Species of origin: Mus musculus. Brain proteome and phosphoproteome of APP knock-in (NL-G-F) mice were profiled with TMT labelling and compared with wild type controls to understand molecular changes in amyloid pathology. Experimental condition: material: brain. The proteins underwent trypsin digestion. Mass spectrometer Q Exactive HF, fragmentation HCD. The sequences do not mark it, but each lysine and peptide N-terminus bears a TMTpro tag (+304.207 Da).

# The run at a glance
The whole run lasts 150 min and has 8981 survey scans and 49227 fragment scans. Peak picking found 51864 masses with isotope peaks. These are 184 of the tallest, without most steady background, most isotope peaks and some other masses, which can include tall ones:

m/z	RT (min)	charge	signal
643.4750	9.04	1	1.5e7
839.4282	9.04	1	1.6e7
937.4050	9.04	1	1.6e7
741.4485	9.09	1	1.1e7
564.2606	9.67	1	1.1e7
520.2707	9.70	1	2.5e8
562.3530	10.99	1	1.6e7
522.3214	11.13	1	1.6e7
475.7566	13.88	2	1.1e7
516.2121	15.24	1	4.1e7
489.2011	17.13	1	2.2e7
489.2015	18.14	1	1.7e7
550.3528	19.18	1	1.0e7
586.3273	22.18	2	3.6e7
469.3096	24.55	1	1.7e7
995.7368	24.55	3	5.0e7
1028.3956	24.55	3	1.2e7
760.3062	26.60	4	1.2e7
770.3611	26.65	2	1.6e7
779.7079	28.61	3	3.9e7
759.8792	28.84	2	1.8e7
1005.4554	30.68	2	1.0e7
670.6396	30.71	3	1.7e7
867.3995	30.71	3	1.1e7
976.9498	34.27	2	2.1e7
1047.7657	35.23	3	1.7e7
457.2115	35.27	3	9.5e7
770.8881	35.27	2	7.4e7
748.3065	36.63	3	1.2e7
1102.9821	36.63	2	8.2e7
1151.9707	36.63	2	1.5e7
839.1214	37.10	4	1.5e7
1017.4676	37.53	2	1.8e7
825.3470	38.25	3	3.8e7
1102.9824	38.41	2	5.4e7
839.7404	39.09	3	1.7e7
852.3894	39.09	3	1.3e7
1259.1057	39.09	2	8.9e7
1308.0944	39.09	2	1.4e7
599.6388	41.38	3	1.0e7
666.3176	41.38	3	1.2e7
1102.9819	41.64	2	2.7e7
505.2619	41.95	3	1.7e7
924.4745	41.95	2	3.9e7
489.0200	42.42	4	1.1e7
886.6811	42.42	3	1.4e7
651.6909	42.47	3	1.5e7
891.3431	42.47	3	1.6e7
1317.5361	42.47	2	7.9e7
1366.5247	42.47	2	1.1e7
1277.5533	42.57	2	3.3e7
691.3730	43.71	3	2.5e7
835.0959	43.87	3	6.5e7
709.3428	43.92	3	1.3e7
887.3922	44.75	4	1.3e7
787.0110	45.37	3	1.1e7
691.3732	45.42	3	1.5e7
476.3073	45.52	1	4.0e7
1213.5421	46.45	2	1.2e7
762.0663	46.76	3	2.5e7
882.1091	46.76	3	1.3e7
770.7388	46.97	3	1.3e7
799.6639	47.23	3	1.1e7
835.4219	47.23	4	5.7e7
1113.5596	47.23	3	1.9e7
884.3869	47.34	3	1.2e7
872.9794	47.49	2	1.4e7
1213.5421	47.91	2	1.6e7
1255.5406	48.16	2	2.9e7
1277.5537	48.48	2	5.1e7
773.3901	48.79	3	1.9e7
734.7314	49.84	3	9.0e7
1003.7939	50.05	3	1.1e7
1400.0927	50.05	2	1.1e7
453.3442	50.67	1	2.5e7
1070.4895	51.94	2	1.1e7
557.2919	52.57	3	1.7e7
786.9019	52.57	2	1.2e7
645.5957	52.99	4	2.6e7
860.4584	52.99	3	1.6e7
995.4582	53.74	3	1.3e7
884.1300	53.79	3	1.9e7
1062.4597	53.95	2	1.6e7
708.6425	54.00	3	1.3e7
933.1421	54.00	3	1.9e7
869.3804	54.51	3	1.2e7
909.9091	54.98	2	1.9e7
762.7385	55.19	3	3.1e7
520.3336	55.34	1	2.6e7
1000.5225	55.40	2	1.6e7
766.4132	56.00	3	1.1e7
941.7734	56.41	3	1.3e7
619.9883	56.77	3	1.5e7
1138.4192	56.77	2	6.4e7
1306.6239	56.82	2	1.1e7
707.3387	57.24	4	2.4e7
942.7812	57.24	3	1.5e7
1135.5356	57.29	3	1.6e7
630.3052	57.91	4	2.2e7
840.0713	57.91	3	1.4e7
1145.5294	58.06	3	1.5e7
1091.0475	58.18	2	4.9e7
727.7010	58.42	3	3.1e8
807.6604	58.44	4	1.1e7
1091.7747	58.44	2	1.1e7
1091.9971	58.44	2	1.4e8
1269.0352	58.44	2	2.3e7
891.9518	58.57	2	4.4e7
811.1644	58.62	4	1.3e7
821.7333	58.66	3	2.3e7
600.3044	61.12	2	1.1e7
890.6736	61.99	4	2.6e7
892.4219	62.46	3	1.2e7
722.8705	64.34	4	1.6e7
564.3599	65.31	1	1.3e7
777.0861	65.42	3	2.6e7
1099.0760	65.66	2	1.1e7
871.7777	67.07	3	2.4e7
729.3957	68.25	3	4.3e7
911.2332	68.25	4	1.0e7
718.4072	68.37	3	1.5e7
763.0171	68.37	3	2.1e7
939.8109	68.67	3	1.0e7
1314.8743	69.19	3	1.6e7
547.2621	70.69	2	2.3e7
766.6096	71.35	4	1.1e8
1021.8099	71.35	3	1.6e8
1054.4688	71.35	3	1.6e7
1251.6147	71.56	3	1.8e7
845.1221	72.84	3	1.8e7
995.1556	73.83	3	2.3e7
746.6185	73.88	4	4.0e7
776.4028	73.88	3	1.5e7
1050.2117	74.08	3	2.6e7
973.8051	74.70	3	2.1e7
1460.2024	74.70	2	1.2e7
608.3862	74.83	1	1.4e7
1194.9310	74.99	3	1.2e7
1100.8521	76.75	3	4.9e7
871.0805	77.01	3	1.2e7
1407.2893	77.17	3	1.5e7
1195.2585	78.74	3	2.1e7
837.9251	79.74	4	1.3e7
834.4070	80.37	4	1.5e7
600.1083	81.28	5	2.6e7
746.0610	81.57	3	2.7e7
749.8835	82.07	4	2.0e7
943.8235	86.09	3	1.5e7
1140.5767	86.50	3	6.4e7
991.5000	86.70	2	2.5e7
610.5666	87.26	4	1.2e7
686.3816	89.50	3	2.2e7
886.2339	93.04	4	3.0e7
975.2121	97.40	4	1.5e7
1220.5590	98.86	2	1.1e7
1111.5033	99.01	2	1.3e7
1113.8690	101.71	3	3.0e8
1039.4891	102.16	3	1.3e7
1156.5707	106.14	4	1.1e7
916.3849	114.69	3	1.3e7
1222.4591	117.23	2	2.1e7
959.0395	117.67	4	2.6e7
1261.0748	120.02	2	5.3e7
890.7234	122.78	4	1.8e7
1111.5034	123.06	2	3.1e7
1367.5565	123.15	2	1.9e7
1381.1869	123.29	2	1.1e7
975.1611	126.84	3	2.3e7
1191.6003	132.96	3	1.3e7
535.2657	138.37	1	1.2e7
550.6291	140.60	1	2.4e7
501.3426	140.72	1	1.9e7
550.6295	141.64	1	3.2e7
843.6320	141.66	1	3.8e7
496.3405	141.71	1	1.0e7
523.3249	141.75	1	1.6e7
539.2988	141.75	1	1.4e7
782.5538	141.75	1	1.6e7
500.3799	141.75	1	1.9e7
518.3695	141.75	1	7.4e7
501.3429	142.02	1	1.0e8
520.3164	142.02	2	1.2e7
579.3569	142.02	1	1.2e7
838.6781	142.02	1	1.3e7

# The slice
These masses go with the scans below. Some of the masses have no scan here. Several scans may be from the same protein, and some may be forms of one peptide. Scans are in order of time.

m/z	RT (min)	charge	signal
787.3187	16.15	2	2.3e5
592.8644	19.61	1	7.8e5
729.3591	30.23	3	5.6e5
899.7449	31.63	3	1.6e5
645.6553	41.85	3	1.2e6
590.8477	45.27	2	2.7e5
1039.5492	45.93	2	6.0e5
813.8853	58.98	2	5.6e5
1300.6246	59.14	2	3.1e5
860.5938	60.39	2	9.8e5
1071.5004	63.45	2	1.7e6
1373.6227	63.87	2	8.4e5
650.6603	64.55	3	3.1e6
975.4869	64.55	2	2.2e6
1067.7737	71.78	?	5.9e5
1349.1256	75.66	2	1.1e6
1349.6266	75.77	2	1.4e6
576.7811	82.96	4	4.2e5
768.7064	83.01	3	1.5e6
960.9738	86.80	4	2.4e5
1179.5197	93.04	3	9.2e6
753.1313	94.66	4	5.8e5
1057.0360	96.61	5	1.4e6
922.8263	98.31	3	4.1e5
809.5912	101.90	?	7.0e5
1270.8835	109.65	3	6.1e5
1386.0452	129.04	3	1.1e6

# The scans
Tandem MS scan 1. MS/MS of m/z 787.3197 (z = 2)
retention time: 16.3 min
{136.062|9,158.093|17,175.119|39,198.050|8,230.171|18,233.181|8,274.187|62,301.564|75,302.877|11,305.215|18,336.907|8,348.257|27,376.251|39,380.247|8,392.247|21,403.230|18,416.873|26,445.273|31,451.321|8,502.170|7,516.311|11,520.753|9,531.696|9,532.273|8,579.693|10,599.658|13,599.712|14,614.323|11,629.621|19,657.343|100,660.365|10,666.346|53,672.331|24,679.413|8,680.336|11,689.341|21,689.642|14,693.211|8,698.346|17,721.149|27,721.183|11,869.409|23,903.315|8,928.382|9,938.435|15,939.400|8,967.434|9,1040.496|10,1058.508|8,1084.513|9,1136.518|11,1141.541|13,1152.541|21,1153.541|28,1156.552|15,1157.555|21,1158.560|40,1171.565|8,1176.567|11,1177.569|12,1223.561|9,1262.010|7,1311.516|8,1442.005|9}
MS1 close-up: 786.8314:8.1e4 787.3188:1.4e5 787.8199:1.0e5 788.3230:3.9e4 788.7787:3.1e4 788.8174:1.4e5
Possible sequences:
  AS(ph)AGS(ph)GM(ox)EEVR [high]
Protein: Transmembrane protein 47 (Tmem47, Q9JJG6)
Labelled peaks: y1-17 = 158.093 | y1 = 175.119 | y2 = 274.187 | cleaved tag = 305.215 | a1 = 348.257 | b1 = 376.251 | y3 = 403.230 | b2-98 = 445.273 | b3-98 = 516.311 | y4 = 532.273 | y6-64 = 672.331

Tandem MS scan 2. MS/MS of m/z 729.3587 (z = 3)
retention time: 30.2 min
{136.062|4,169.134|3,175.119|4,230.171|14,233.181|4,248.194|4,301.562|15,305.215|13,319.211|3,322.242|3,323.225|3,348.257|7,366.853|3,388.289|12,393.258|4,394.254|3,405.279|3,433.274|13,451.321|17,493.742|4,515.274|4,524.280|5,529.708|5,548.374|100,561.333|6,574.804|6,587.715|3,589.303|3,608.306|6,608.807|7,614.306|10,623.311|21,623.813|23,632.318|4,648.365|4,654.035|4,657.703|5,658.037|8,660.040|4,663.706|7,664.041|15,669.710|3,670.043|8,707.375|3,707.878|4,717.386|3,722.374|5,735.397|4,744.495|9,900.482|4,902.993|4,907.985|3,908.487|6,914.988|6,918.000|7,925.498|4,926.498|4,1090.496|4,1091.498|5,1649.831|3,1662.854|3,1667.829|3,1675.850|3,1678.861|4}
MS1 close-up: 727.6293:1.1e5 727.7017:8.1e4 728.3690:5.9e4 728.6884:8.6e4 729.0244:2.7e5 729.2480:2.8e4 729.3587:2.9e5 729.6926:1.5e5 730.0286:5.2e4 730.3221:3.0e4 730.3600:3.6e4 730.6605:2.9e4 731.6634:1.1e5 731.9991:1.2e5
Possible sequences:
  QQSSSS(ph)RES(ph)PVPK via the M+1 peak [low]
  QQSSS(ph)SRES(ph)PVPK via the M+1 peak [very low]
Localization is not certain.
Protein: RAS protein activator like 2 (Rasal2, E9PW37)
Labelled peaks (first sequence): cleaved tag = 305.215 | a1 = 405.279 | b1 = 433.274 | y1 = 451.321 | b7-98(2+) = 524.280 | y2 = 548.374 | b2 = 561.333 | b3 = 648.365 | b4-18 = 717.386 | b4 = 735.397 | y4 = 744.495

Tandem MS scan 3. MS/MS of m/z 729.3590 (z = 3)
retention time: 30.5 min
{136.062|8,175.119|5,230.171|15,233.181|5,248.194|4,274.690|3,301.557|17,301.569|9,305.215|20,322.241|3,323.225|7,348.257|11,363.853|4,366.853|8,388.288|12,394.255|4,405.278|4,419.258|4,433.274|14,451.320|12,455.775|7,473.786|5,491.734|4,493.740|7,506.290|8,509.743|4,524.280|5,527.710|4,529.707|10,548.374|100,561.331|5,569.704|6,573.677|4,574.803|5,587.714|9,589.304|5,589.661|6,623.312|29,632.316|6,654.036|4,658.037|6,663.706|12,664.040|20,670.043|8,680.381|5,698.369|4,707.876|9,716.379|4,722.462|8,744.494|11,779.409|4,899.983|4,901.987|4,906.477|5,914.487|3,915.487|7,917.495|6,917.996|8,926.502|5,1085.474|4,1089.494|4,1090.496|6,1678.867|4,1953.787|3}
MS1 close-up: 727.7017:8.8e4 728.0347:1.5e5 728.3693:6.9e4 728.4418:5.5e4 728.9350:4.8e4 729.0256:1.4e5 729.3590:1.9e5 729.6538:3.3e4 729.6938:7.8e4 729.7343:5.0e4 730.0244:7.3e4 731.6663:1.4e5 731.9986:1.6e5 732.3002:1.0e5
Possible sequences:
  QQS(ph)SSSRES(ph)PVPK via the M+1 peak [low]
Protein: RAS protein activator like 2 (Rasal2, E9PW37), if the peptide is right
Labelled peaks: y2(2+) = 274.690 | cleaved tag = 305.215 | a1 = 405.278 | b1 = 433.274 | y1 = 451.320 | b7-98(2+) = 524.280 | y2 = 548.374 | b2 = 561.331 | y10-98(2+) = 680.381 | y4 = 744.494

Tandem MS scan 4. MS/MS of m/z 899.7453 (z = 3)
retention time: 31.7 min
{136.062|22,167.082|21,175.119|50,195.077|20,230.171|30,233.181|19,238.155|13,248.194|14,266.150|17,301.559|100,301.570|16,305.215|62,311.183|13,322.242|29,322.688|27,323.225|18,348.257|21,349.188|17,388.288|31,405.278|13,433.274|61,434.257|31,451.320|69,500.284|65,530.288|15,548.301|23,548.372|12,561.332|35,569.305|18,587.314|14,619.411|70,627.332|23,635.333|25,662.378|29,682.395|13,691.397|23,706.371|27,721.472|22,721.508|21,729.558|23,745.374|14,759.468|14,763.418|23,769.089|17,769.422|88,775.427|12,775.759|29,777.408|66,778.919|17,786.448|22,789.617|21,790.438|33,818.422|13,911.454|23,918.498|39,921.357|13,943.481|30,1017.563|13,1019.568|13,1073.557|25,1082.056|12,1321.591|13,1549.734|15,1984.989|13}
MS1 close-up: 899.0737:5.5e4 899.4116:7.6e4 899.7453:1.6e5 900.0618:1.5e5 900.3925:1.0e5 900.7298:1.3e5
Possible sequences:
  QQTQQVQS(ph)PVDS(ph)ATM(ox)SPVER via the M+1 peak [very low]
  QQTQQVQS(ph)PVDSATM(ox)S(ph)PVER via the M+1 peak [very low]
  QQTQQVQSPVDS(ph)ATM(ox)S(ph)PVER via the M+1 peak [very low]
  QQTQQVQSPVDSAT(ph)M(ox)S(ph)PVER via the M+1 peak [very low]
Localization is not certain.
Protein: RAS protein activator like 2 (Rasal2, E9PW37), if the peptide is right
Labelled peaks (first sequence): y1 = 175.119 | cleaved tag = 305.215 | a1 = 405.278 | b1 = 433.274 | y4 = 500.284 | b2 = 561.332 | y5-18 = 569.305 | y5 = 587.314 | b3 = 662.378 | b4 = 790.438 | b5 = 918.498 | b6 = 1017.563

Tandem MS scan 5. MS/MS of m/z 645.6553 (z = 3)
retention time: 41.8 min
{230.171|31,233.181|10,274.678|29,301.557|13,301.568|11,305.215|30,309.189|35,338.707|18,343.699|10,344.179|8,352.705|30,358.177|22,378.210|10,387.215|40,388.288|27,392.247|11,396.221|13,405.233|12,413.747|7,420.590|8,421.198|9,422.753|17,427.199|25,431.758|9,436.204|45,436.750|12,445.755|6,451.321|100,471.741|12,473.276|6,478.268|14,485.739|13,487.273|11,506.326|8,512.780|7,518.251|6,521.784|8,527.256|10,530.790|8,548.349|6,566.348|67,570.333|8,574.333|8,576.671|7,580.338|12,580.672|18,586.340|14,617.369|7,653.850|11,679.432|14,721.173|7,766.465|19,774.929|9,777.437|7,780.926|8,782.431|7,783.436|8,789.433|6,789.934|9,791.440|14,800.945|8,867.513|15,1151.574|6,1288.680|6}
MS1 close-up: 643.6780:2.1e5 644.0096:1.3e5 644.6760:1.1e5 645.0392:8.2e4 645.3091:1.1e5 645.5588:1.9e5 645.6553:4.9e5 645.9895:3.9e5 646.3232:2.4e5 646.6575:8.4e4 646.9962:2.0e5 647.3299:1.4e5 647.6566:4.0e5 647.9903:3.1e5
Possible sequences:
  SRS(ph)SS(ph)VTSIDK [fairly high]
Protein: Syntaxin-binding protein 5 (Stxbp5, Q8K400)
Labelled peaks: b2(2+) = 274.678 | cleaved tag = 305.215 | b3-98(2+) = 309.189 | b4-98(2+) = 352.705 | b3(2+) = 358.177 | b1 = 392.247 | b5-98(2+) = 436.204 | y1 = 451.321 | b6-98(2+) = 485.739 | b2 = 548.349 | y2 = 566.348 | b3-98 = 617.369 | y3 = 679.432 | y4 = 766.465 | y5 = 867.513

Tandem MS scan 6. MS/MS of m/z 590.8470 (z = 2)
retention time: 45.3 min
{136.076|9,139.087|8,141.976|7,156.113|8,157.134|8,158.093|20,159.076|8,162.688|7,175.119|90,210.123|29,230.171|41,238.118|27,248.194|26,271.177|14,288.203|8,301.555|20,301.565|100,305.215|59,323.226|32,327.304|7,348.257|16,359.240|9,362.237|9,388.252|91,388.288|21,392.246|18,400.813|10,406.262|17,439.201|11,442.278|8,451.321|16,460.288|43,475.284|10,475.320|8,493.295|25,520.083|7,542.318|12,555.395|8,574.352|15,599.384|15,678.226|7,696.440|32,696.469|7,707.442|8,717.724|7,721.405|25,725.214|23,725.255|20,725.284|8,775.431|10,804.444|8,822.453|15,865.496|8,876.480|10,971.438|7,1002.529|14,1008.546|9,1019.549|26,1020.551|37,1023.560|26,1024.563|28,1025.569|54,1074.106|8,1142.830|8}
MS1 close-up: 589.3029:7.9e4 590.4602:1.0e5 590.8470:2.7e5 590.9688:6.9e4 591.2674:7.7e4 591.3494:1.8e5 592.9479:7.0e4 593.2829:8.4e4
Possible sequences:
  TSVETALR [high]
Protein: F-actin-capping protein subunit alpha-2 (Capza2, P47754)
Labelled peaks: y1-17 = 158.093 | y1 = 175.119 | y2-17 = 271.177 | y2 = 288.203 | cleaved tag = 305.215 | y3 = 359.240 | b1 = 406.262 | y4-18 = 442.278 | y4 = 460.288 | b2-18 = 475.284 | b2 = 493.295 | b3-18 = 574.352 | b4 = 721.405 | y7 = 775.431 | b5-18 = 804.444 | b5 = 822.453

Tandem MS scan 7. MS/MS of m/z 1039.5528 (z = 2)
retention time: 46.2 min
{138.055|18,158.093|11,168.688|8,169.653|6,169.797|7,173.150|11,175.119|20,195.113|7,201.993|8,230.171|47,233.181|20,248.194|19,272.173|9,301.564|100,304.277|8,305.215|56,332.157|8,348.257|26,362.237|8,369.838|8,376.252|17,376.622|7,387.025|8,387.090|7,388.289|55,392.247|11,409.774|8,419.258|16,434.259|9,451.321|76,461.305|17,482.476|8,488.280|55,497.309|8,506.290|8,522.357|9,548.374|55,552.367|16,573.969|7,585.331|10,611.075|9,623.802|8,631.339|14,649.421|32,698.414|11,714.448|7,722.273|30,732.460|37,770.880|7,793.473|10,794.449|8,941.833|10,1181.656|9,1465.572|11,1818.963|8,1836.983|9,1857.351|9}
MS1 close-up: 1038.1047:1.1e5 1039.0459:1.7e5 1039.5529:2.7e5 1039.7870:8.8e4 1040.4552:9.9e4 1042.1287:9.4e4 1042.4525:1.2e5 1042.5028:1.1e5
Possible sequences:
  GGS(ph)PLTTTQGGSPTK via the M+1 peak [medium]
  GGSPLT(ph)TTQGGSPTK via the M+1 peak [very low]
Localization is not certain.
Protein: Catenin delta-2 (Ctnnd2, O35927), if the peptide is right
Labelled peaks (first sequence): cleaved tag = 305.215 | b1 = 362.237 | b2 = 419.258 | y1 = 451.321 | b3-98 = 488.280 | y2 = 552.367 | b4-98 = 585.331 | y3 = 649.421 | b5-98 = 698.414 | y5 = 793.473

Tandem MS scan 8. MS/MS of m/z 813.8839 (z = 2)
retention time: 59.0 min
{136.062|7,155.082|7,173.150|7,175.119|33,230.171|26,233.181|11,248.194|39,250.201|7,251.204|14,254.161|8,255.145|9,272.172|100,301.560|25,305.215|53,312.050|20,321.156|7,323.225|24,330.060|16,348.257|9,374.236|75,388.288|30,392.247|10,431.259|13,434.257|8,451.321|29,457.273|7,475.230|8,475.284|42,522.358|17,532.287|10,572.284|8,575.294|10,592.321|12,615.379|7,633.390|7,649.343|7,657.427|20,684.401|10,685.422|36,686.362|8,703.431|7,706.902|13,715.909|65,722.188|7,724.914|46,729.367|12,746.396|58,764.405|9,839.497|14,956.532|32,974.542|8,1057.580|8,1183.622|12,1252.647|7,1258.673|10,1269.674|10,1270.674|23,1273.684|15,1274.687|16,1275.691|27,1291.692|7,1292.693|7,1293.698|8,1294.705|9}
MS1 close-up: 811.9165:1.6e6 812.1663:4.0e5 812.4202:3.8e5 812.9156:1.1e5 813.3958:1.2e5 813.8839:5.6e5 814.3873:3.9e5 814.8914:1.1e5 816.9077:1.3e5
Possible sequences:
  S(ph)TPLPGPPGS(ph)PR [medium]
  ST(ph)PLPGPPGS(ph)PR [very low]
Localization is not certain.
Protein: Serine/threonine-protein kinase BRSK1 (Brsk1, Q5RJI5)
Labelled peaks (first sequence): y1 = 175.119 | y2-18 = 254.161 | y2-17 = 255.145 | y2 = 272.172 | cleaved tag = 305.215 | b2-98 = 475.284 | y6-98 = 592.321 | y7-98 = 649.343 | b4-98 = 685.422 | y8-98 = 746.396 | b6-98 = 839.497 | y10-98 = 956.532 | y11-98 = 1057.580

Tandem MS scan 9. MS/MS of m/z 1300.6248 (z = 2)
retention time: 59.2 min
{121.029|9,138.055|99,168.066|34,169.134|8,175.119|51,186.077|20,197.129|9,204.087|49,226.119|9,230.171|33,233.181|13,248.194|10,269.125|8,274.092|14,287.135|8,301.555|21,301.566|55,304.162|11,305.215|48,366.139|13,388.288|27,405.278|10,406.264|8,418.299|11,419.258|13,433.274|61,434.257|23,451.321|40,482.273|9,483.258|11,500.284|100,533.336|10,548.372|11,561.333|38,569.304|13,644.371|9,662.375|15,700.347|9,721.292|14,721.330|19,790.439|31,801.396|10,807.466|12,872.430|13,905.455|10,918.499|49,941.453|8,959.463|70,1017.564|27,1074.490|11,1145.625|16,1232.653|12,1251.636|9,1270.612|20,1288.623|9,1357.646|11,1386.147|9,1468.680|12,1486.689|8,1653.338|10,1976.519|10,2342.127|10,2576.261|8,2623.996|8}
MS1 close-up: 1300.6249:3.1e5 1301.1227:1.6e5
Possible sequences:
  QQTQQVQSPVDSATMS(ph)PVER [high]
Protein: RAS protein activator like 2 (Rasal2, E9PW37)
Labelled peaks: int(PV-28) = 169.134 | y1 = 175.119 | int(PV) = 197.129 | y2-17 = 287.135 | y2 = 304.162 | cleaved tag = 305.215 | a1 = 405.278 | b1 = 433.274 | y4-18 = 482.273 | y4-17 = 483.258 | y4 = 500.284 | a2 = 533.336 | b2 = 561.333 | y5-98 = 569.304 | b3-18 = 644.371 | b3 = 662.375 | y6-98 = 700.347 | b4 = 790.439 | y7-98 = 801.396 | y8-98 = 872.430 | b5 = 918.499 | y9-98 = 959.463 | b6 = 1017.564 | y10-98 = 1074.490 | b7 = 1145.625 | b8 = 1232.653 | prec-98(2+) = 1251.636 | y12-98 = 1270.612 | y13-98 = 1357.646

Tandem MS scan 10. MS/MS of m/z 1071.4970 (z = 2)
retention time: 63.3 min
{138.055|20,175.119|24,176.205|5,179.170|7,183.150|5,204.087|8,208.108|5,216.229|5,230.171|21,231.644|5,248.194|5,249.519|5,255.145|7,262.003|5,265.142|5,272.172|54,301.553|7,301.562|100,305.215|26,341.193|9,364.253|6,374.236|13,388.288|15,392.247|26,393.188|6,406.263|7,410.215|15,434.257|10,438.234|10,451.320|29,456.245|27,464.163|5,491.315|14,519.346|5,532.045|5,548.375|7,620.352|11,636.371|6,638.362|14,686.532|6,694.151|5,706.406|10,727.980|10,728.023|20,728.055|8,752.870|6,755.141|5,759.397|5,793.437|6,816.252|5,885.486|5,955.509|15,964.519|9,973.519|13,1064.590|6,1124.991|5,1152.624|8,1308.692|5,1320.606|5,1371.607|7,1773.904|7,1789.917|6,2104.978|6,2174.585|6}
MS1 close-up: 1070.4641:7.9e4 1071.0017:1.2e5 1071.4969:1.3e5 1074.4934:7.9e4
Possible sequences:
  SVSGASTGLSSS(ph)PLSS(ph)PR via the M+1 peak [medium]
  SVSGASTGLSS(ph)SPLSS(ph)PR via the M+1 peak [very low]
  SVSGASTGLS(ph)SSPLSS(ph)PR via the M+1 peak [very low]
Localization is not certain.
Protein: Serine/threonine-protein kinase BRSK1 (Brsk1, Q5RJI5)
Labelled peaks (first sequence): y1 = 175.119 | y2-17 = 255.145 | y2 = 272.172 | cleaved tag = 305.215 | y3-98 = 341.193 | a1 = 364.253 | b1 = 392.247 | b2 = 491.315 | y6-98 = 638.362 | b5 = 706.406 | b6 = 793.437 | b9 = 1064.590

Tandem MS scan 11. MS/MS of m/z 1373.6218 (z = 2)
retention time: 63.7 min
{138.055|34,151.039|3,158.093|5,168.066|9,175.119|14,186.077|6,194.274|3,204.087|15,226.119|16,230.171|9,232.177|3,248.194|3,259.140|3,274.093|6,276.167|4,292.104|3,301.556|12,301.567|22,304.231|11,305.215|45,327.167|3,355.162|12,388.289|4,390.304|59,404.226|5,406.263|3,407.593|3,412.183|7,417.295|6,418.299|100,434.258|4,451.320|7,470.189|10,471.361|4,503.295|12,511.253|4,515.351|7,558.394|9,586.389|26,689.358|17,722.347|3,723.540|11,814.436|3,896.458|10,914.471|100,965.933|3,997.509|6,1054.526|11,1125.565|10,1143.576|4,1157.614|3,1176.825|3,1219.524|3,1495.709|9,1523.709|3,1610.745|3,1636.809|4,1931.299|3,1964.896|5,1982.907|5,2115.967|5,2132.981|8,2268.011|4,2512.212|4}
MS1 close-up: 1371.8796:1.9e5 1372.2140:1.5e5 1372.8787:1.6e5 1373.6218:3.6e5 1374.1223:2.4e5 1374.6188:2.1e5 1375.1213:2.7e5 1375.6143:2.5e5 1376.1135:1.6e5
Possible sequences:
  LPAPQEDT(ph)ASEAGT(ph)PQGEVQTR [low]
  LPAPQEDTAS(ph)EAGT(ph)PQGEVQTR [very low]
Localization is not certain.
Protein: RNA-binding protein Raly (Raly, Q64012)
Labelled peaks (first sequence): y1-17 = 158.093 | y1 = 175.119 | int(PQ) = 226.119 | y2-17 = 259.140 | y2 = 276.167 | cleaved tag = 305.215 | int(PQE) = 355.162 | a1 = 390.304 | y3 = 404.226 | int(PQGE) = 412.183 | b1 = 418.299 | int(PQED) = 470.189 | y4 = 503.295 | int(PQGEV) = 511.253 | b2 = 515.351 | a3 = 558.394 | b3 = 586.389 | y6 = 689.358 | y8-18 = 896.458 | y8 = 914.471 | y9-98 = 997.509 | y10-98 = 1054.526 | y11-98 = 1125.565 | a11 = 1495.709 | b11 = 1523.709

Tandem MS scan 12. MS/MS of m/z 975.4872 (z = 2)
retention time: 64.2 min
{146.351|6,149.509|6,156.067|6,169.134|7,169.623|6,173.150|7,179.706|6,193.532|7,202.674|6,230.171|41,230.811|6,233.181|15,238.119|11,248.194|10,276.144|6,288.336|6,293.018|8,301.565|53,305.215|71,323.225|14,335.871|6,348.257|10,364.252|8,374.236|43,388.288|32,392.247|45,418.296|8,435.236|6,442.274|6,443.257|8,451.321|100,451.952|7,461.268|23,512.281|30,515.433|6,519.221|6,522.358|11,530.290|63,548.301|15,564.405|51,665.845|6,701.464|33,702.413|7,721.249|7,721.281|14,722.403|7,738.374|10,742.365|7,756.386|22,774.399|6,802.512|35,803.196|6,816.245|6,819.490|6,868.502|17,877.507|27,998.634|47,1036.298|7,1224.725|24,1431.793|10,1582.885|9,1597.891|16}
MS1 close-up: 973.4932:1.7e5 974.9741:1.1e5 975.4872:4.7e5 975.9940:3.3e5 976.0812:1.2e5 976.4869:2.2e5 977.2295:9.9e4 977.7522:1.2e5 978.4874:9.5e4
Possible sequences:
  SS(ph)S(ph)PEPVTHLK [fairly high]
  S(ph)SS(ph)PEPVTHLK [very low]
Localization is not certain.
Protein: Rho GTPase-activating protein 1 (Arhgap1, Q5FWK3)
Labelled peaks (first sequence): cleaved tag = 305.215 | a1 = 364.252 | b1 = 392.247 | int(PVTH) = 435.236 | y1 = 451.321 | b2-98 = 461.268 | y2 = 564.405 | y3 = 701.464 | y4 = 802.512 | y6 = 998.634 | y8 = 1224.725

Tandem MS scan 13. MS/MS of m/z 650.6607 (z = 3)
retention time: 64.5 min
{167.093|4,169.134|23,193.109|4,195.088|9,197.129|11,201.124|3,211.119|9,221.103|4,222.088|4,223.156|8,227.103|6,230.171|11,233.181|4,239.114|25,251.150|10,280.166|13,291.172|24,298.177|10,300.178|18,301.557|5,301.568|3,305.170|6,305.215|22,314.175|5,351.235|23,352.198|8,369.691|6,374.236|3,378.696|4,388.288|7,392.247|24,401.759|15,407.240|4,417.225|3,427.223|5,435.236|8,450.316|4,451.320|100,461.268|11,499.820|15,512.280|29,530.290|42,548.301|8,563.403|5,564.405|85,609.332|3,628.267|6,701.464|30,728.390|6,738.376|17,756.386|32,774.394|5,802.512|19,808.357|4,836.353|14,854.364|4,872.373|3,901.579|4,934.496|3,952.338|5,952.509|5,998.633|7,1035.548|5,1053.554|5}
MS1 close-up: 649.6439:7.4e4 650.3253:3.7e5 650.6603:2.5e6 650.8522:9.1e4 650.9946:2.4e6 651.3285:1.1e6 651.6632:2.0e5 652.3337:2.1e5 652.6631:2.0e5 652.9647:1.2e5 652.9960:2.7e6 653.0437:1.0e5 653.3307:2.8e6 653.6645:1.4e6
The same neutral mass as scan 12, at another charge and at about the same time. Recurring here: that scan's b1, y1, y2, y3, y4 and y6.
Possible sequences:
  SS(ph)S(ph)PEPVTHLK [fairly high]
Protein: Rho GTPase-activating protein 1 (Arhgap1, Q5FWK3)
Labelled peaks: int(PV-28) = 169.134 | int(PV) = 197.129 | int(VT) = 201.124 | int(TH-28) = 211.119 | int(TH-18) = 221.103 | int(HL-28) = 223.156 | int(PE) = 227.103 | int(TH) = 239.114 | int(HL) = 251.150 | int(PVT-18) = 280.166 | int(PVT) = 298.177 | cleaved tag = 305.215 | y3(2+) = 351.235 | int(THL) = 352.198 | b1 = 392.247 | y4(2+) = 401.759 | int(PVTH) = 435.236 | y1 = 451.320 | b2-98 = 461.268 | y6(2+) = 499.820 | y2 = 564.405 | b3-98 = 628.267 | y3 = 701.464 | y4 = 802.512 | b5-98 = 854.364 | y5 = 901.579 | b5 = 952.338 | y6 = 998.633

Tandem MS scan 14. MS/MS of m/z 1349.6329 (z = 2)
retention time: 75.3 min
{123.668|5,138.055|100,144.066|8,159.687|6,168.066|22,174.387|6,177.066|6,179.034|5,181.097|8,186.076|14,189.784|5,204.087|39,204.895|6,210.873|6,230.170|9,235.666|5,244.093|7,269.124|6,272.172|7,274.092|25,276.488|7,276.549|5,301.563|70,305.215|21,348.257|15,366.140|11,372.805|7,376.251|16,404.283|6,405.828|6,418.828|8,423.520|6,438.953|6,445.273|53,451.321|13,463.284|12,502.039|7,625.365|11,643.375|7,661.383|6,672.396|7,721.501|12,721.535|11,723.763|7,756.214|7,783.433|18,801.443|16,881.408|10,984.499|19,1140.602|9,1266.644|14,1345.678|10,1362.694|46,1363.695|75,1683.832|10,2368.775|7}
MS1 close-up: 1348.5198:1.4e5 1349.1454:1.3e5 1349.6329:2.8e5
Possible sequences:
  ASPTGT(ph)PGTT(ph)PPPSPGGGVGGAAWR via the M+1 peak [low]
  AS(ph)PTGTPGTT(ph)PPPSPGGGVGGAAWR via the M+1 peak [very low]
  ASPTGT(ph)PGT(ph)TPPPSPGGGVGGAAWR via the M+1 peak [very low]
  ASPT(ph)GTPGTT(ph)PPPSPGGGVGGAAWR via the M+1 peak [very low]
Localization is not certain.
Protein: Serine/threonine-protein kinase BRSK1 (Brsk1, Q5RJI5)
Labelled peaks (first sequence): int(PGGG) = 269.124 | cleaved tag = 305.215 | a1 = 348.257 | b1 = 376.251 | b2-18 = 445.273 | b2 = 463.284 | b4-18 = 643.375 | b4 = 661.383 | b6-98 = 801.443 | b6-18 = 881.408 | y11 = 984.499 | y15-17 = 1345.678 | y15 = 1362.694 | y15 M+1 = 1363.695

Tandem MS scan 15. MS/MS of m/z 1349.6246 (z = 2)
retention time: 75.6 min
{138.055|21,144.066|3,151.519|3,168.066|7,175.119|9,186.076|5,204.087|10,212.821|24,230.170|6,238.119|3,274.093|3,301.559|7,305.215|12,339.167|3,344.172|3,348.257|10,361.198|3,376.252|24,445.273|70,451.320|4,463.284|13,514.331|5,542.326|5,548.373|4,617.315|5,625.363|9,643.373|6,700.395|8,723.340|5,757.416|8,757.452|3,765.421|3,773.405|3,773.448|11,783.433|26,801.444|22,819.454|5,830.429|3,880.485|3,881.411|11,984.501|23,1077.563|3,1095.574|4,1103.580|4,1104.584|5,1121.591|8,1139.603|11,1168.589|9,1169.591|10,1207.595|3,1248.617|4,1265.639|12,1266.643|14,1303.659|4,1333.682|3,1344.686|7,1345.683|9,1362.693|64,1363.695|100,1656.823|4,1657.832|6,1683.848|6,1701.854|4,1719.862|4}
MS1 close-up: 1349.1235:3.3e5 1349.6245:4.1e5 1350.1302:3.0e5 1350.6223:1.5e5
Possible sequences:
  AS(ph)PTGTPGTT(ph)PPPSPGGGVGGAAWR via the M+1 peak [medium]
  ASPT(ph)GTPGTT(ph)PPPSPGGGVGGAAWR via the M+1 peak [very low]
  AS(ph)PTGTPGT(ph)TPPPSPGGGVGGAAWR via the M+1 peak [very low]
Localization is not certain.
Protein: Serine/threonine-protein kinase BRSK1 (Brsk1, Q5RJI5)
Labelled peaks (first sequence): y1 = 175.119 | cleaved tag = 305.215 | int(PSPG) = 339.167 | y2-17 = 344.172 | a1 = 348.257 | y2 = 361.198 | b1 = 376.252 | b2-98 = 445.273 | b3-98 = 542.326 | y6 = 617.315 | b4-98 = 643.373 | b5-98 = 700.395 | b4-18 = 723.340 | y8 = 773.405 | b6-98 = 801.444 | y9 = 830.429 | b6-18 = 881.411 | y11 = 984.501 | y13 = 1168.589 | y13 M+1 = 1169.591 | y14-17 = 1248.617 | y14 = 1265.639 | y14 M+1 = 1266.643 | y15-18 = 1344.686 | y15-18 M+1 = 1345.683 | y15 = 1362.693 | y15 M+1 = 1363.695

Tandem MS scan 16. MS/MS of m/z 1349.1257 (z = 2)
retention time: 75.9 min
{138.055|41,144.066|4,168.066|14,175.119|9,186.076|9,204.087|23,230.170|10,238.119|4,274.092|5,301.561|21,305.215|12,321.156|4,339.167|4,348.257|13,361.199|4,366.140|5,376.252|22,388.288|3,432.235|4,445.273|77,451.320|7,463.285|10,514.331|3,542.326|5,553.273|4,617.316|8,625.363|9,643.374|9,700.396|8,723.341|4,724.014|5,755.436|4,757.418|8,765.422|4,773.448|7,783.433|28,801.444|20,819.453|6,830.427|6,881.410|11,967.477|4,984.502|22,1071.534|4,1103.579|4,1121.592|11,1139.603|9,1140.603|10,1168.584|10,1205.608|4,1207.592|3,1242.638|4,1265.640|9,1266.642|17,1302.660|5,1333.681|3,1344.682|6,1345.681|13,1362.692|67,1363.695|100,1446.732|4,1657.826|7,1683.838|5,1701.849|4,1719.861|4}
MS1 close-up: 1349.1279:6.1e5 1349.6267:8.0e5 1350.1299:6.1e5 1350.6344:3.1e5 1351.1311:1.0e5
Possible sequences:
  AS(ph)PTGTPGTT(ph)PPPSPGGGVGGAAWR [medium]
  AS(ph)PTGTPGT(ph)TPPPSPGGGVGGAAWR [very low]
  AS(ph)PTGT(ph)PGTTPPPSPGGGVGGAAWR [very low]
Localization is not certain.
Protein: Serine/threonine-protein kinase BRSK1 (Brsk1, Q5RJI5)
Labelled peaks (first sequence): y1 = 175.119 | cleaved tag = 305.215 | int(PSPG) = 339.167 | a1 = 348.257 | y2 = 361.199 | b1 = 376.252 | y3 = 432.235 | b2-98 = 445.273 | b3-98 = 542.326 | y6 = 617.316 | b4-98 = 643.374 | b5-98 = 700.396 | b4-18 = 723.341 | b6-98 = 801.444 | y9 = 830.427 | b6-18 = 881.410 | y11-17 = 967.477 | y11 = 984.502 | y12 = 1071.534 | y13 = 1168.584 | y14 = 1265.640 | y15-18 = 1344.682 | y15 = 1362.692 | y15 M+1 = 1363.695

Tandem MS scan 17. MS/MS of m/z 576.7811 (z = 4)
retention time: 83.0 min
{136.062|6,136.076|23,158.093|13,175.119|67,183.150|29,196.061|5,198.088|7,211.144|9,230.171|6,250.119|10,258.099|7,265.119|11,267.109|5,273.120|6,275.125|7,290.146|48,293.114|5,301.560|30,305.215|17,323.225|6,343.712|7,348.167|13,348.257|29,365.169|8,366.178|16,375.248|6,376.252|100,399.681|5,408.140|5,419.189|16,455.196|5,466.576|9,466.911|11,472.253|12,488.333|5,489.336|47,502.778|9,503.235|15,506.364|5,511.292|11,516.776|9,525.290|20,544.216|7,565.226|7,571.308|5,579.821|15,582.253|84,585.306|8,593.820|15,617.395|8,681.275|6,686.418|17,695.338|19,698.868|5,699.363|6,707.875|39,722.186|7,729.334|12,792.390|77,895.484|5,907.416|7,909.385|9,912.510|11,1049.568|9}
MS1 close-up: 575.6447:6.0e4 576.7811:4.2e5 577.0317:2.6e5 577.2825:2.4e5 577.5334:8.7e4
Possible sequences:
  ALQS(ph)PEHHIDPIYEDR [high]
Protein: Catenin delta-2 (Ctnnd2, O35927)
Labelled peaks: imm(Y) = 136.076 | y1-17 = 158.093 | y1 = 175.119 | int(PI-28) = 183.150 | int(PI) = 211.144 | int(YE-28) = 265.119 | int(EH) = 267.109 | y2-17 = 273.120 | int(HH) = 275.125 | y2 = 290.146 | int(YE) = 293.114 | cleaved tag = 305.215 | a1 = 348.257 | int(HID) = 366.178 | b1 = 376.252 | int(YED) = 408.140 | y3 = 419.189 | b2 = 489.336 | int(HHID) = 503.235 | b7-98(2+) = 525.290 | y4-17 = 565.226 | y4 = 582.253 | b8-98(2+) = 593.820 | b3 = 617.395 | b4-98 = 686.418 | y5 = 695.338 | b10-98(2+) = 707.875 | int(PEHHID) = 729.334 | y6 = 792.390 | y7 = 907.416 | b6-98 = 912.510 | b7-98 = 1049.568

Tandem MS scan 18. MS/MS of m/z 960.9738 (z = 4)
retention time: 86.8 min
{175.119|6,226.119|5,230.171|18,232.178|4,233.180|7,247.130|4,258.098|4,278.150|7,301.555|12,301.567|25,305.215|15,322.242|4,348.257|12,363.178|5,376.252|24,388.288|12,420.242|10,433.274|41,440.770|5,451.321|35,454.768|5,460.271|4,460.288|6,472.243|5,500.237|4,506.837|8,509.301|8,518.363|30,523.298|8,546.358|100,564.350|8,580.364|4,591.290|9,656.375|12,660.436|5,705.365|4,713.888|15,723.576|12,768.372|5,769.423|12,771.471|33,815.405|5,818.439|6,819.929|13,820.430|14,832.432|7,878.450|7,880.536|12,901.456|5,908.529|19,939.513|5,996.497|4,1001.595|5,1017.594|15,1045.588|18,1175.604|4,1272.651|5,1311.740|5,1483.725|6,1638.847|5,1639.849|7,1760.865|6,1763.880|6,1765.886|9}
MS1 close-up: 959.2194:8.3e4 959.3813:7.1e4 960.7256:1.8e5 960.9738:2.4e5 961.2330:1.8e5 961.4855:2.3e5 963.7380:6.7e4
Possible sequences:
  AGIPQHHPPM(ox)AQN(deam)LQYPDDS(ph)DDEKK [low]
  AGIPQHHPPM(ox)AQ(deam)NLQYPDDS(ph)DDEKK [very low]
  AGIPQHHPPM(ox)AQNLQ(deam)YPDDS(ph)DDEKK [very low]
  AGIPQHHPPM(ox)AQNLQYPDDS(ph)DDEKK via the M+1 peak [very low]
The 1 Da shift has two readings: isotope or deamidation.
Protein: Nectin-1 (Nectin1, Q9JKF6)
Labelled peaks (first sequence): int(PQ) = 226.119 | cleaved tag = 305.215 | a1 = 348.257 | int(PQH) = 363.178 | b1 = 376.252 | b2 = 433.274 | y1 = 451.321 | b6(2+) = 454.768 | int(PQHH) = 500.237 | y3(2+) = 506.837 | a3 = 518.363 | b7(2+) = 523.298 | b3 = 546.358 | y4(2+) = 564.350 | y6-98(2+) = 656.375 | y6(2+) = 705.365 | y7-98(2+) = 713.888 | b5 = 771.471 | y9-98(2+) = 819.929 | y9-98(2+) M+1 = 820.430 | a6 = 880.536 | y10-98(2+) = 901.456 | b6 = 908.529 | a7 = 1017.594 | b7 = 1045.588 | y6-98 = 1311.740 | y9-98 = 1638.847 | y9-98 M+1 = 1639.849

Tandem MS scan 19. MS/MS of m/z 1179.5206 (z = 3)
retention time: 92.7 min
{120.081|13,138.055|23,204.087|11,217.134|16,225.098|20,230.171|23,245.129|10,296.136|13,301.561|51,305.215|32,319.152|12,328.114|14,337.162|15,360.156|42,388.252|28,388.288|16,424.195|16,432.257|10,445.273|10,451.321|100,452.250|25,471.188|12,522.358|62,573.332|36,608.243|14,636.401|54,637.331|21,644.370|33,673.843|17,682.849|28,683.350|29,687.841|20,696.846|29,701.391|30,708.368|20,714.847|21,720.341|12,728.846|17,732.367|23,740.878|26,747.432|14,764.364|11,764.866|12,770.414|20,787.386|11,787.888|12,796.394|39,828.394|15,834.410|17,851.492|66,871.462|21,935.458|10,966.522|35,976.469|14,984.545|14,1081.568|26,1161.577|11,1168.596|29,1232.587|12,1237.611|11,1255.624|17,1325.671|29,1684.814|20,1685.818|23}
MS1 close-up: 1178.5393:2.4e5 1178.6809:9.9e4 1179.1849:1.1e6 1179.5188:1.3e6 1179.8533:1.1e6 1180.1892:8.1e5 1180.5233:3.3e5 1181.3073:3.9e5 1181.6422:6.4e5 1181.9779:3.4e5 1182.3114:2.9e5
Possible sequences:
  M(ox)GQAGST(ph)IS(ph)N(deam)SHAQPFDFPDDSQNAK via the M+1 peak [very low]
  M(ox)GQAGS(ph)TISNS(ph)HAQPFDFPDDSQNAK via the M+2 peak [very low]
  M(ox)GQAGS(ph)TIS(ph)NSHAQPFDFPDDSQNAK via the M+2 peak [very low]
  M(ox)GQAGST(ph)IS(ph)NSHAQ(deam)PFDFPDDSQNAK via the M+1 peak [very low]
Protein: Gap junction alpha-1 protein (Gja1, P23242), if the peptide is right
Labelled peaks (first sequence): imm(F) = 120.081 | int(SHA) = 296.136 | cleaved tag = 305.215 | int(PDD) = 328.114 | int(HAQ) = 337.162 | int(PFD) = 360.156 | int(SHAQ) = 424.195 | b2-64 = 445.273 | y1 = 451.321 | b1 = 452.250 | y2 = 522.358 | b3-64 = 573.332 | y3 = 636.401 | b3 = 637.331 | b4-64 = 644.370 | b5-64 = 701.391 | b4 = 708.368 | y4-17 = 747.432 | b6-18 = 834.410 | y5 = 851.492 | b7-98 = 935.458 | y6 = 966.522 | y8-17 = 1161.577 | y9 = 1325.671 | y12 = 1684.814 | y12 M+1 = 1685.818

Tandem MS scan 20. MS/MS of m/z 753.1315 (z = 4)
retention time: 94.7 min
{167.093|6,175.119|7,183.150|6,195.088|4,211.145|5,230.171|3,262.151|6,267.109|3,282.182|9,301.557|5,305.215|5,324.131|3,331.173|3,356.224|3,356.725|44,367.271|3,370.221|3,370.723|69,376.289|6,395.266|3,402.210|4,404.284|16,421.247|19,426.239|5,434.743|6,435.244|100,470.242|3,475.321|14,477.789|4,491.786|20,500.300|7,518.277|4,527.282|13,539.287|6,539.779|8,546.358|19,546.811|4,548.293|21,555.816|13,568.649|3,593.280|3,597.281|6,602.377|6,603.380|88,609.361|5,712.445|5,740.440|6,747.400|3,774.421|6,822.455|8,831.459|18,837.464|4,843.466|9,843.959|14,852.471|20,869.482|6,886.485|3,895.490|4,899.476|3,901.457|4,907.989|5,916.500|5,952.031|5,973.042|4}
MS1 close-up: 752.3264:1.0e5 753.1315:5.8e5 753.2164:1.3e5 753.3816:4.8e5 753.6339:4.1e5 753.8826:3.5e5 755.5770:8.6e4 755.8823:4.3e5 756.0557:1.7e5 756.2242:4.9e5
Possible sequences:
  VAAGHELQPLAIVDQRPSS(ph)RAS(ph)SR [low]
  VAAGHELQPLAIVDQRPS(ph)SRAS(ph)SR [low]
  VAAGHELQPLAIVDQRPSS(ph)RASS(ph)R [very low]
Localization is not certain.
Protein: Gap junction alpha-1 protein (Gja1, P23242)
Labelled peaks (first sequence): int(GH-28) = 167.093 | y1 = 175.119 | int(PL-28) = 183.150 | int(GH) = 195.088 | int(PL) = 211.145 | y2 = 262.151 | int(HE) = 267.109 | int(PLA) = 282.182 | cleaved tag = 305.215 | int(GHE) = 324.131 | y3-98 = 331.173 | b5(2+) = 370.723 | a1 = 376.289 | int(PLAI) = 395.266 | y4-98 = 402.210 | b1 = 404.284 | b6-18(2+) = 426.239 | b6(2+) = 435.244 | b2 = 475.321 | b7(2+) = 491.786 | b3 = 546.358 | b8-18(2+) = 546.811 | b8(2+) = 555.816 | y10-98(2+) = 597.281 | b4 = 603.380 | int(PLAIVD) = 609.361 | a5 = 712.445 | b5 = 740.440 | b6 = 869.482 | y16-98(2+) = 901.457

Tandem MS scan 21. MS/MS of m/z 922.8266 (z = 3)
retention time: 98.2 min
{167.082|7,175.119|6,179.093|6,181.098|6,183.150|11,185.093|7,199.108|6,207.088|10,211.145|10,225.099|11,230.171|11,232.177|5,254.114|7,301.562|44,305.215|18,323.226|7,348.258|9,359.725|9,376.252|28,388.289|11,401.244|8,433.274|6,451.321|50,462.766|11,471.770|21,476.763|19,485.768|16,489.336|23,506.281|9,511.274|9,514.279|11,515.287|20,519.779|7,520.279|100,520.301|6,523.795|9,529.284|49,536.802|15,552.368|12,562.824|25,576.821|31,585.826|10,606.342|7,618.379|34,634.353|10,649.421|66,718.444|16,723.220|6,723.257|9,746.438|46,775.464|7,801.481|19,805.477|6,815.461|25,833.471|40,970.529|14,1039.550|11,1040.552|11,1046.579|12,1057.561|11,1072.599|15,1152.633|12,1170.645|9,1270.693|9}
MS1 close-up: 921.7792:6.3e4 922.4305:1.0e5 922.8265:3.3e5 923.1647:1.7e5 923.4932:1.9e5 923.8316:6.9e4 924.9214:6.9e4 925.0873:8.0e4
Possible sequences:
  ALEQSHSLPLPTPSSTS(ph)PTK [fairly high]
Protein: Guanine nucleotide exchange factor DBS (Mcf2l, Q64096)
Labelled peaks: int(PS-18) = 167.082 | int(PT-18) = 181.098 | int(LP-28) = 183.150 | int(PS) = 185.093 | int(PT) = 199.108 | int(SH-18) = 207.088 | int(LP) = 211.145 | int(SH) = 225.099 | cleaved tag = 305.215 | a1 = 348.258 | y4-98(2+) = 359.725 | b1 = 376.252 | y1 = 451.321 | b6-18(2+) = 476.763 | b6(2+) = 485.768 | b2 = 489.336 | b7-18(2+) = 520.279 | b7(2+) = 529.284 | y2 = 552.368 | b8-18(2+) = 576.821 | b8(2+) = 585.826 | b3 = 618.379 | b9(2+) = 634.353 | y3 = 649.421 | y4-98 = 718.444 | b4 = 746.438 | a5 = 805.477 | b5-18 = 815.461 | b5 = 833.471 | b6 = 970.529 | b7-18 = 1039.550 | b7-18 M+1 = 1040.552 | b7 = 1057.561 | b8-18 = 1152.633 | b8 = 1170.645

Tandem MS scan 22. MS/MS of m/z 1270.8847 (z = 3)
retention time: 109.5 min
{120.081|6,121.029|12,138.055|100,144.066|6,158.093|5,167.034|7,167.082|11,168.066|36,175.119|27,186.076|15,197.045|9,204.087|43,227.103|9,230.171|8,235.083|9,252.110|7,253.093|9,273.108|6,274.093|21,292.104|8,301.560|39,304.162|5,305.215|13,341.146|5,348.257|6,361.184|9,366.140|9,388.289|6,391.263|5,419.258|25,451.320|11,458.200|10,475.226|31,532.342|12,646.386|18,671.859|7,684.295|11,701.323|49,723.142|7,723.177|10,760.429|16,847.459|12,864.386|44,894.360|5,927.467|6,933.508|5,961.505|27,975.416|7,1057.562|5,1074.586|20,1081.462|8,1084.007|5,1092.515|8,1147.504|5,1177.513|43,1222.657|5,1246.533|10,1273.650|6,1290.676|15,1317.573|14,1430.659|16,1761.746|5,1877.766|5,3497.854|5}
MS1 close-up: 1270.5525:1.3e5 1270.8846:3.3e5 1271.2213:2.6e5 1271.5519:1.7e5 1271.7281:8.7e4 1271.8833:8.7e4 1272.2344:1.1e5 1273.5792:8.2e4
Possible sequences:
  NLNNSNLFS(ph)PVNHDSEDLAS(ph)PSEYPENGER via the M+1 peak [high]
Protein: Nuclear pore complex protein Nup98-Nup96 (Nup98, Q6PFD9)
Labelled peaks: imm(F) = 120.081 | y1-17 = 158.093 | y1 = 175.119 | int(PE) = 227.103 | int(NH) = 252.110 | int(HD) = 253.093 | y2 = 304.162 | cleaved tag = 305.215 | int(PEN) = 341.146 | y3 = 361.184 | a1 = 391.263 | b1 = 419.258 | y4-17 = 458.200 | y4 = 475.226 | b2 = 532.342 | b3 = 646.386 | y6-17 = 684.295 | y6 = 701.323 | b4 = 760.429 | b5 = 847.459 | y7 = 864.386 | a6 = 933.508 | b6 = 961.505 | y8-18 = 975.416 | b7-17 = 1057.562 | b7 = 1074.586 | b17-98(2+) = 1092.515 | y10 = 1177.513 | y11-98 = 1246.533 | b9-98 = 1290.676 | y12-98 = 1317.573 | y13-98 = 1430.659 | y16-98 = 1761.746

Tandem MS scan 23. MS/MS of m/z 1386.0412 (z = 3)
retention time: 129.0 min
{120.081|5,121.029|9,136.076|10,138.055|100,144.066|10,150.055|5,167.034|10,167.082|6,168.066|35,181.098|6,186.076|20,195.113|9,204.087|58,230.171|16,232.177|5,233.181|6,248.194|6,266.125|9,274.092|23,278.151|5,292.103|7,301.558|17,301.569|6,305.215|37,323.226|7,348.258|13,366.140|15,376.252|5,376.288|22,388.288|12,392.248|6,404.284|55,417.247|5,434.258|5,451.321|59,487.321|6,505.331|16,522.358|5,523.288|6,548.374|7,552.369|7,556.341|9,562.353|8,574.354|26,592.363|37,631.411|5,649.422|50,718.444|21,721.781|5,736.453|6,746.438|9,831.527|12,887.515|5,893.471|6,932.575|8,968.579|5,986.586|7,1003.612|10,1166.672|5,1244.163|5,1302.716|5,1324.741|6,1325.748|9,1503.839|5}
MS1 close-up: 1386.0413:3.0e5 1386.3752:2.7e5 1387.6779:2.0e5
Possible sequences:
  VTSPPTVQSTISSS(ph)PIHQLSSTIGTYATLS(ph)PTK via the M+1 peak [very low]
  VTSPPTVQSTISSSPIHQLS(ph)STIGTYATLS(ph)PTK via the M+1 peak [very low]
  VTSPPTVQSTISSSPIHQLSS(ph)TIGTYATLS(ph)PTK via the M+1 peak [very low]
  VTSPPTVQSTIS(ph)SSPIHQLSSTIGTYATLS(ph)PTK via the M+1 peak [very low]
Localization is not certain.
Protein: Catenin delta-2 (Ctnnd2, O35927), if the peptide is right
Labelled peaks (first sequence): imm(Y) = 136.076 | int(PP) = 195.113 | int(HQ) = 266.125 | cleaved tag = 305.215 | a1 = 376.288 | b1 = 404.284 | y1 = 451.321 | b2-18 = 487.321 | b2 = 505.331 | int(PPTVQ) = 523.288 | y2 = 552.369 | b3-18 = 574.354 | b3 = 592.363 | y3-18 = 631.411 | y3 = 649.422 | y4-98 = 718.444 | y5-98 = 831.527 | b6 = 887.515 | y6-98 = 932.575 | b7-18 = 968.579 | b7 = 986.586 | y7-98 = 1003.612 | y8-98 = 1166.672 | b10 = 1302.716 | y10-98 = 1324.741 | y10-98 M+1 = 1325.748

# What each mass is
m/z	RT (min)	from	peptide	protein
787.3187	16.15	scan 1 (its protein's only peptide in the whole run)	AS(ph)AGS(ph)GM(ox)EEVR	Tmem47 (rests on one peptide)
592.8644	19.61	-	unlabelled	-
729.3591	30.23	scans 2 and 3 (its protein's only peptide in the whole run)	QQSSSS(ph)RES(ph)PVPK via the M+1 peak (site uncertain)	Rasal2 (rests on one peptide)
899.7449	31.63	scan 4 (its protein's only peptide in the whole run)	QQTQQVQS(ph)PVDS(ph)ATM(ox)SPVER via the M+1 peak (only a guess)	Rasal2, if the peptide is right (rests on one peptide)
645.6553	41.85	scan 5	SRS(ph)SS(ph)VTSIDK	Stxbp5
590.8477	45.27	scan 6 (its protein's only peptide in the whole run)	TSVETALR	Capza2 (rests on one peptide)
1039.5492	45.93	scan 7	GGS(ph)PLTTTQGGSPTK via the M+1 peak (uncertain)	Ctnnd2, if the peptide is right
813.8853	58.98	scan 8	S(ph)TPLPGPPGS(ph)PR (site uncertain)	Brsk1
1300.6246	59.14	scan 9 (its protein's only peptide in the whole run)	QQTQQVQSPVDSATMS(ph)PVER	Rasal2 (rests on one peptide)
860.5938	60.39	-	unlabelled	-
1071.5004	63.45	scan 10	SVSGASTGLSSS(ph)PLSS(ph)PR via the M+1 peak (site uncertain)	Brsk1
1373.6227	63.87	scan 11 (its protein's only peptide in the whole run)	LPAPQEDT(ph)ASEAGT(ph)PQGEVQTR (site uncertain)	Raly (rests on one peptide)
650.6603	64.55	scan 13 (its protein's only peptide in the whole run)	SS(ph)S(ph)PEPVTHLK	Arhgap1 (rests on one peptide)
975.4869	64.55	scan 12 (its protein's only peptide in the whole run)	SS(ph)S(ph)PEPVTHLK (site uncertain)	Arhgap1 (rests on one peptide)
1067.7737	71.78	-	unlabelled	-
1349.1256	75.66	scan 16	AS(ph)PTGTPGTT(ph)PPPSPGGGVGGAAWR (site uncertain)	Brsk1
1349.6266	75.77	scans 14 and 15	AS(ph)PTGTPGTT(ph)PPPSPGGGVGGAAWR via the M+1 peak (site uncertain)	Brsk1
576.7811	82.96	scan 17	ALQS(ph)PEHHIDPIYEDR	Ctnnd2
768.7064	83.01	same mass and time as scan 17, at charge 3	ALQS(ph)PEHHIDPIYEDR	Ctnnd2
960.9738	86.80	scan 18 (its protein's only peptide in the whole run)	AGIPQHHPPM(ox)AQN(deam)LQYPDDS(ph)DDEKK (uncertain)	Nectin1 (rests on one peptide)
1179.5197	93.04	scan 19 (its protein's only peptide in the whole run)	M(ox)GQAGST(ph)IS(ph)N(deam)SHAQPFDFPDDSQNAK via the M+1 peak (only a guess)	Gja1, if the peptide is right (rests on one peptide)
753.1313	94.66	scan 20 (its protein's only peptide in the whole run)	VAAGHELQPLAIVDQRPSS(ph)RAS(ph)SR (site uncertain)	Gja1 (rests on one peptide)
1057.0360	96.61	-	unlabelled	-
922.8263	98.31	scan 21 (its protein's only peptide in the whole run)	ALEQSHSLPLPTPSSTS(ph)PTK	Mcf2l (rests on one peptide)
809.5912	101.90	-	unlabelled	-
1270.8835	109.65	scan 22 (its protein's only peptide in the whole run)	NLNNSNLFS(ph)PVNHDSEDLAS(ph)PSEYPENGER via the M+1 peak	Nup98 (rests on one peptide)
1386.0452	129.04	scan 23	VTSPPTVQSTISSS(ph)PIHQLSSTIGTYATLS(ph)PTK via the M+1 peak (only a guess)	Ctnnd2, if the peptide is right

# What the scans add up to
- Scans 2 and 9: 2 peptides of RAS protein activator like 2 (Rasal2, E9PW37). These scans cover residues 1067-1079 and 1086-1105 of its 1286 residues. Scans 3 and 4 may belong here too.
- Scans 8, 10, 14, 15 and 16: 3 peptides of Serine/threonine-protein kinase BRSK1 (Brsk1, Q5RJI5). These scans cover residues 432-449, 499-510 and 526-550 of its 778 residues.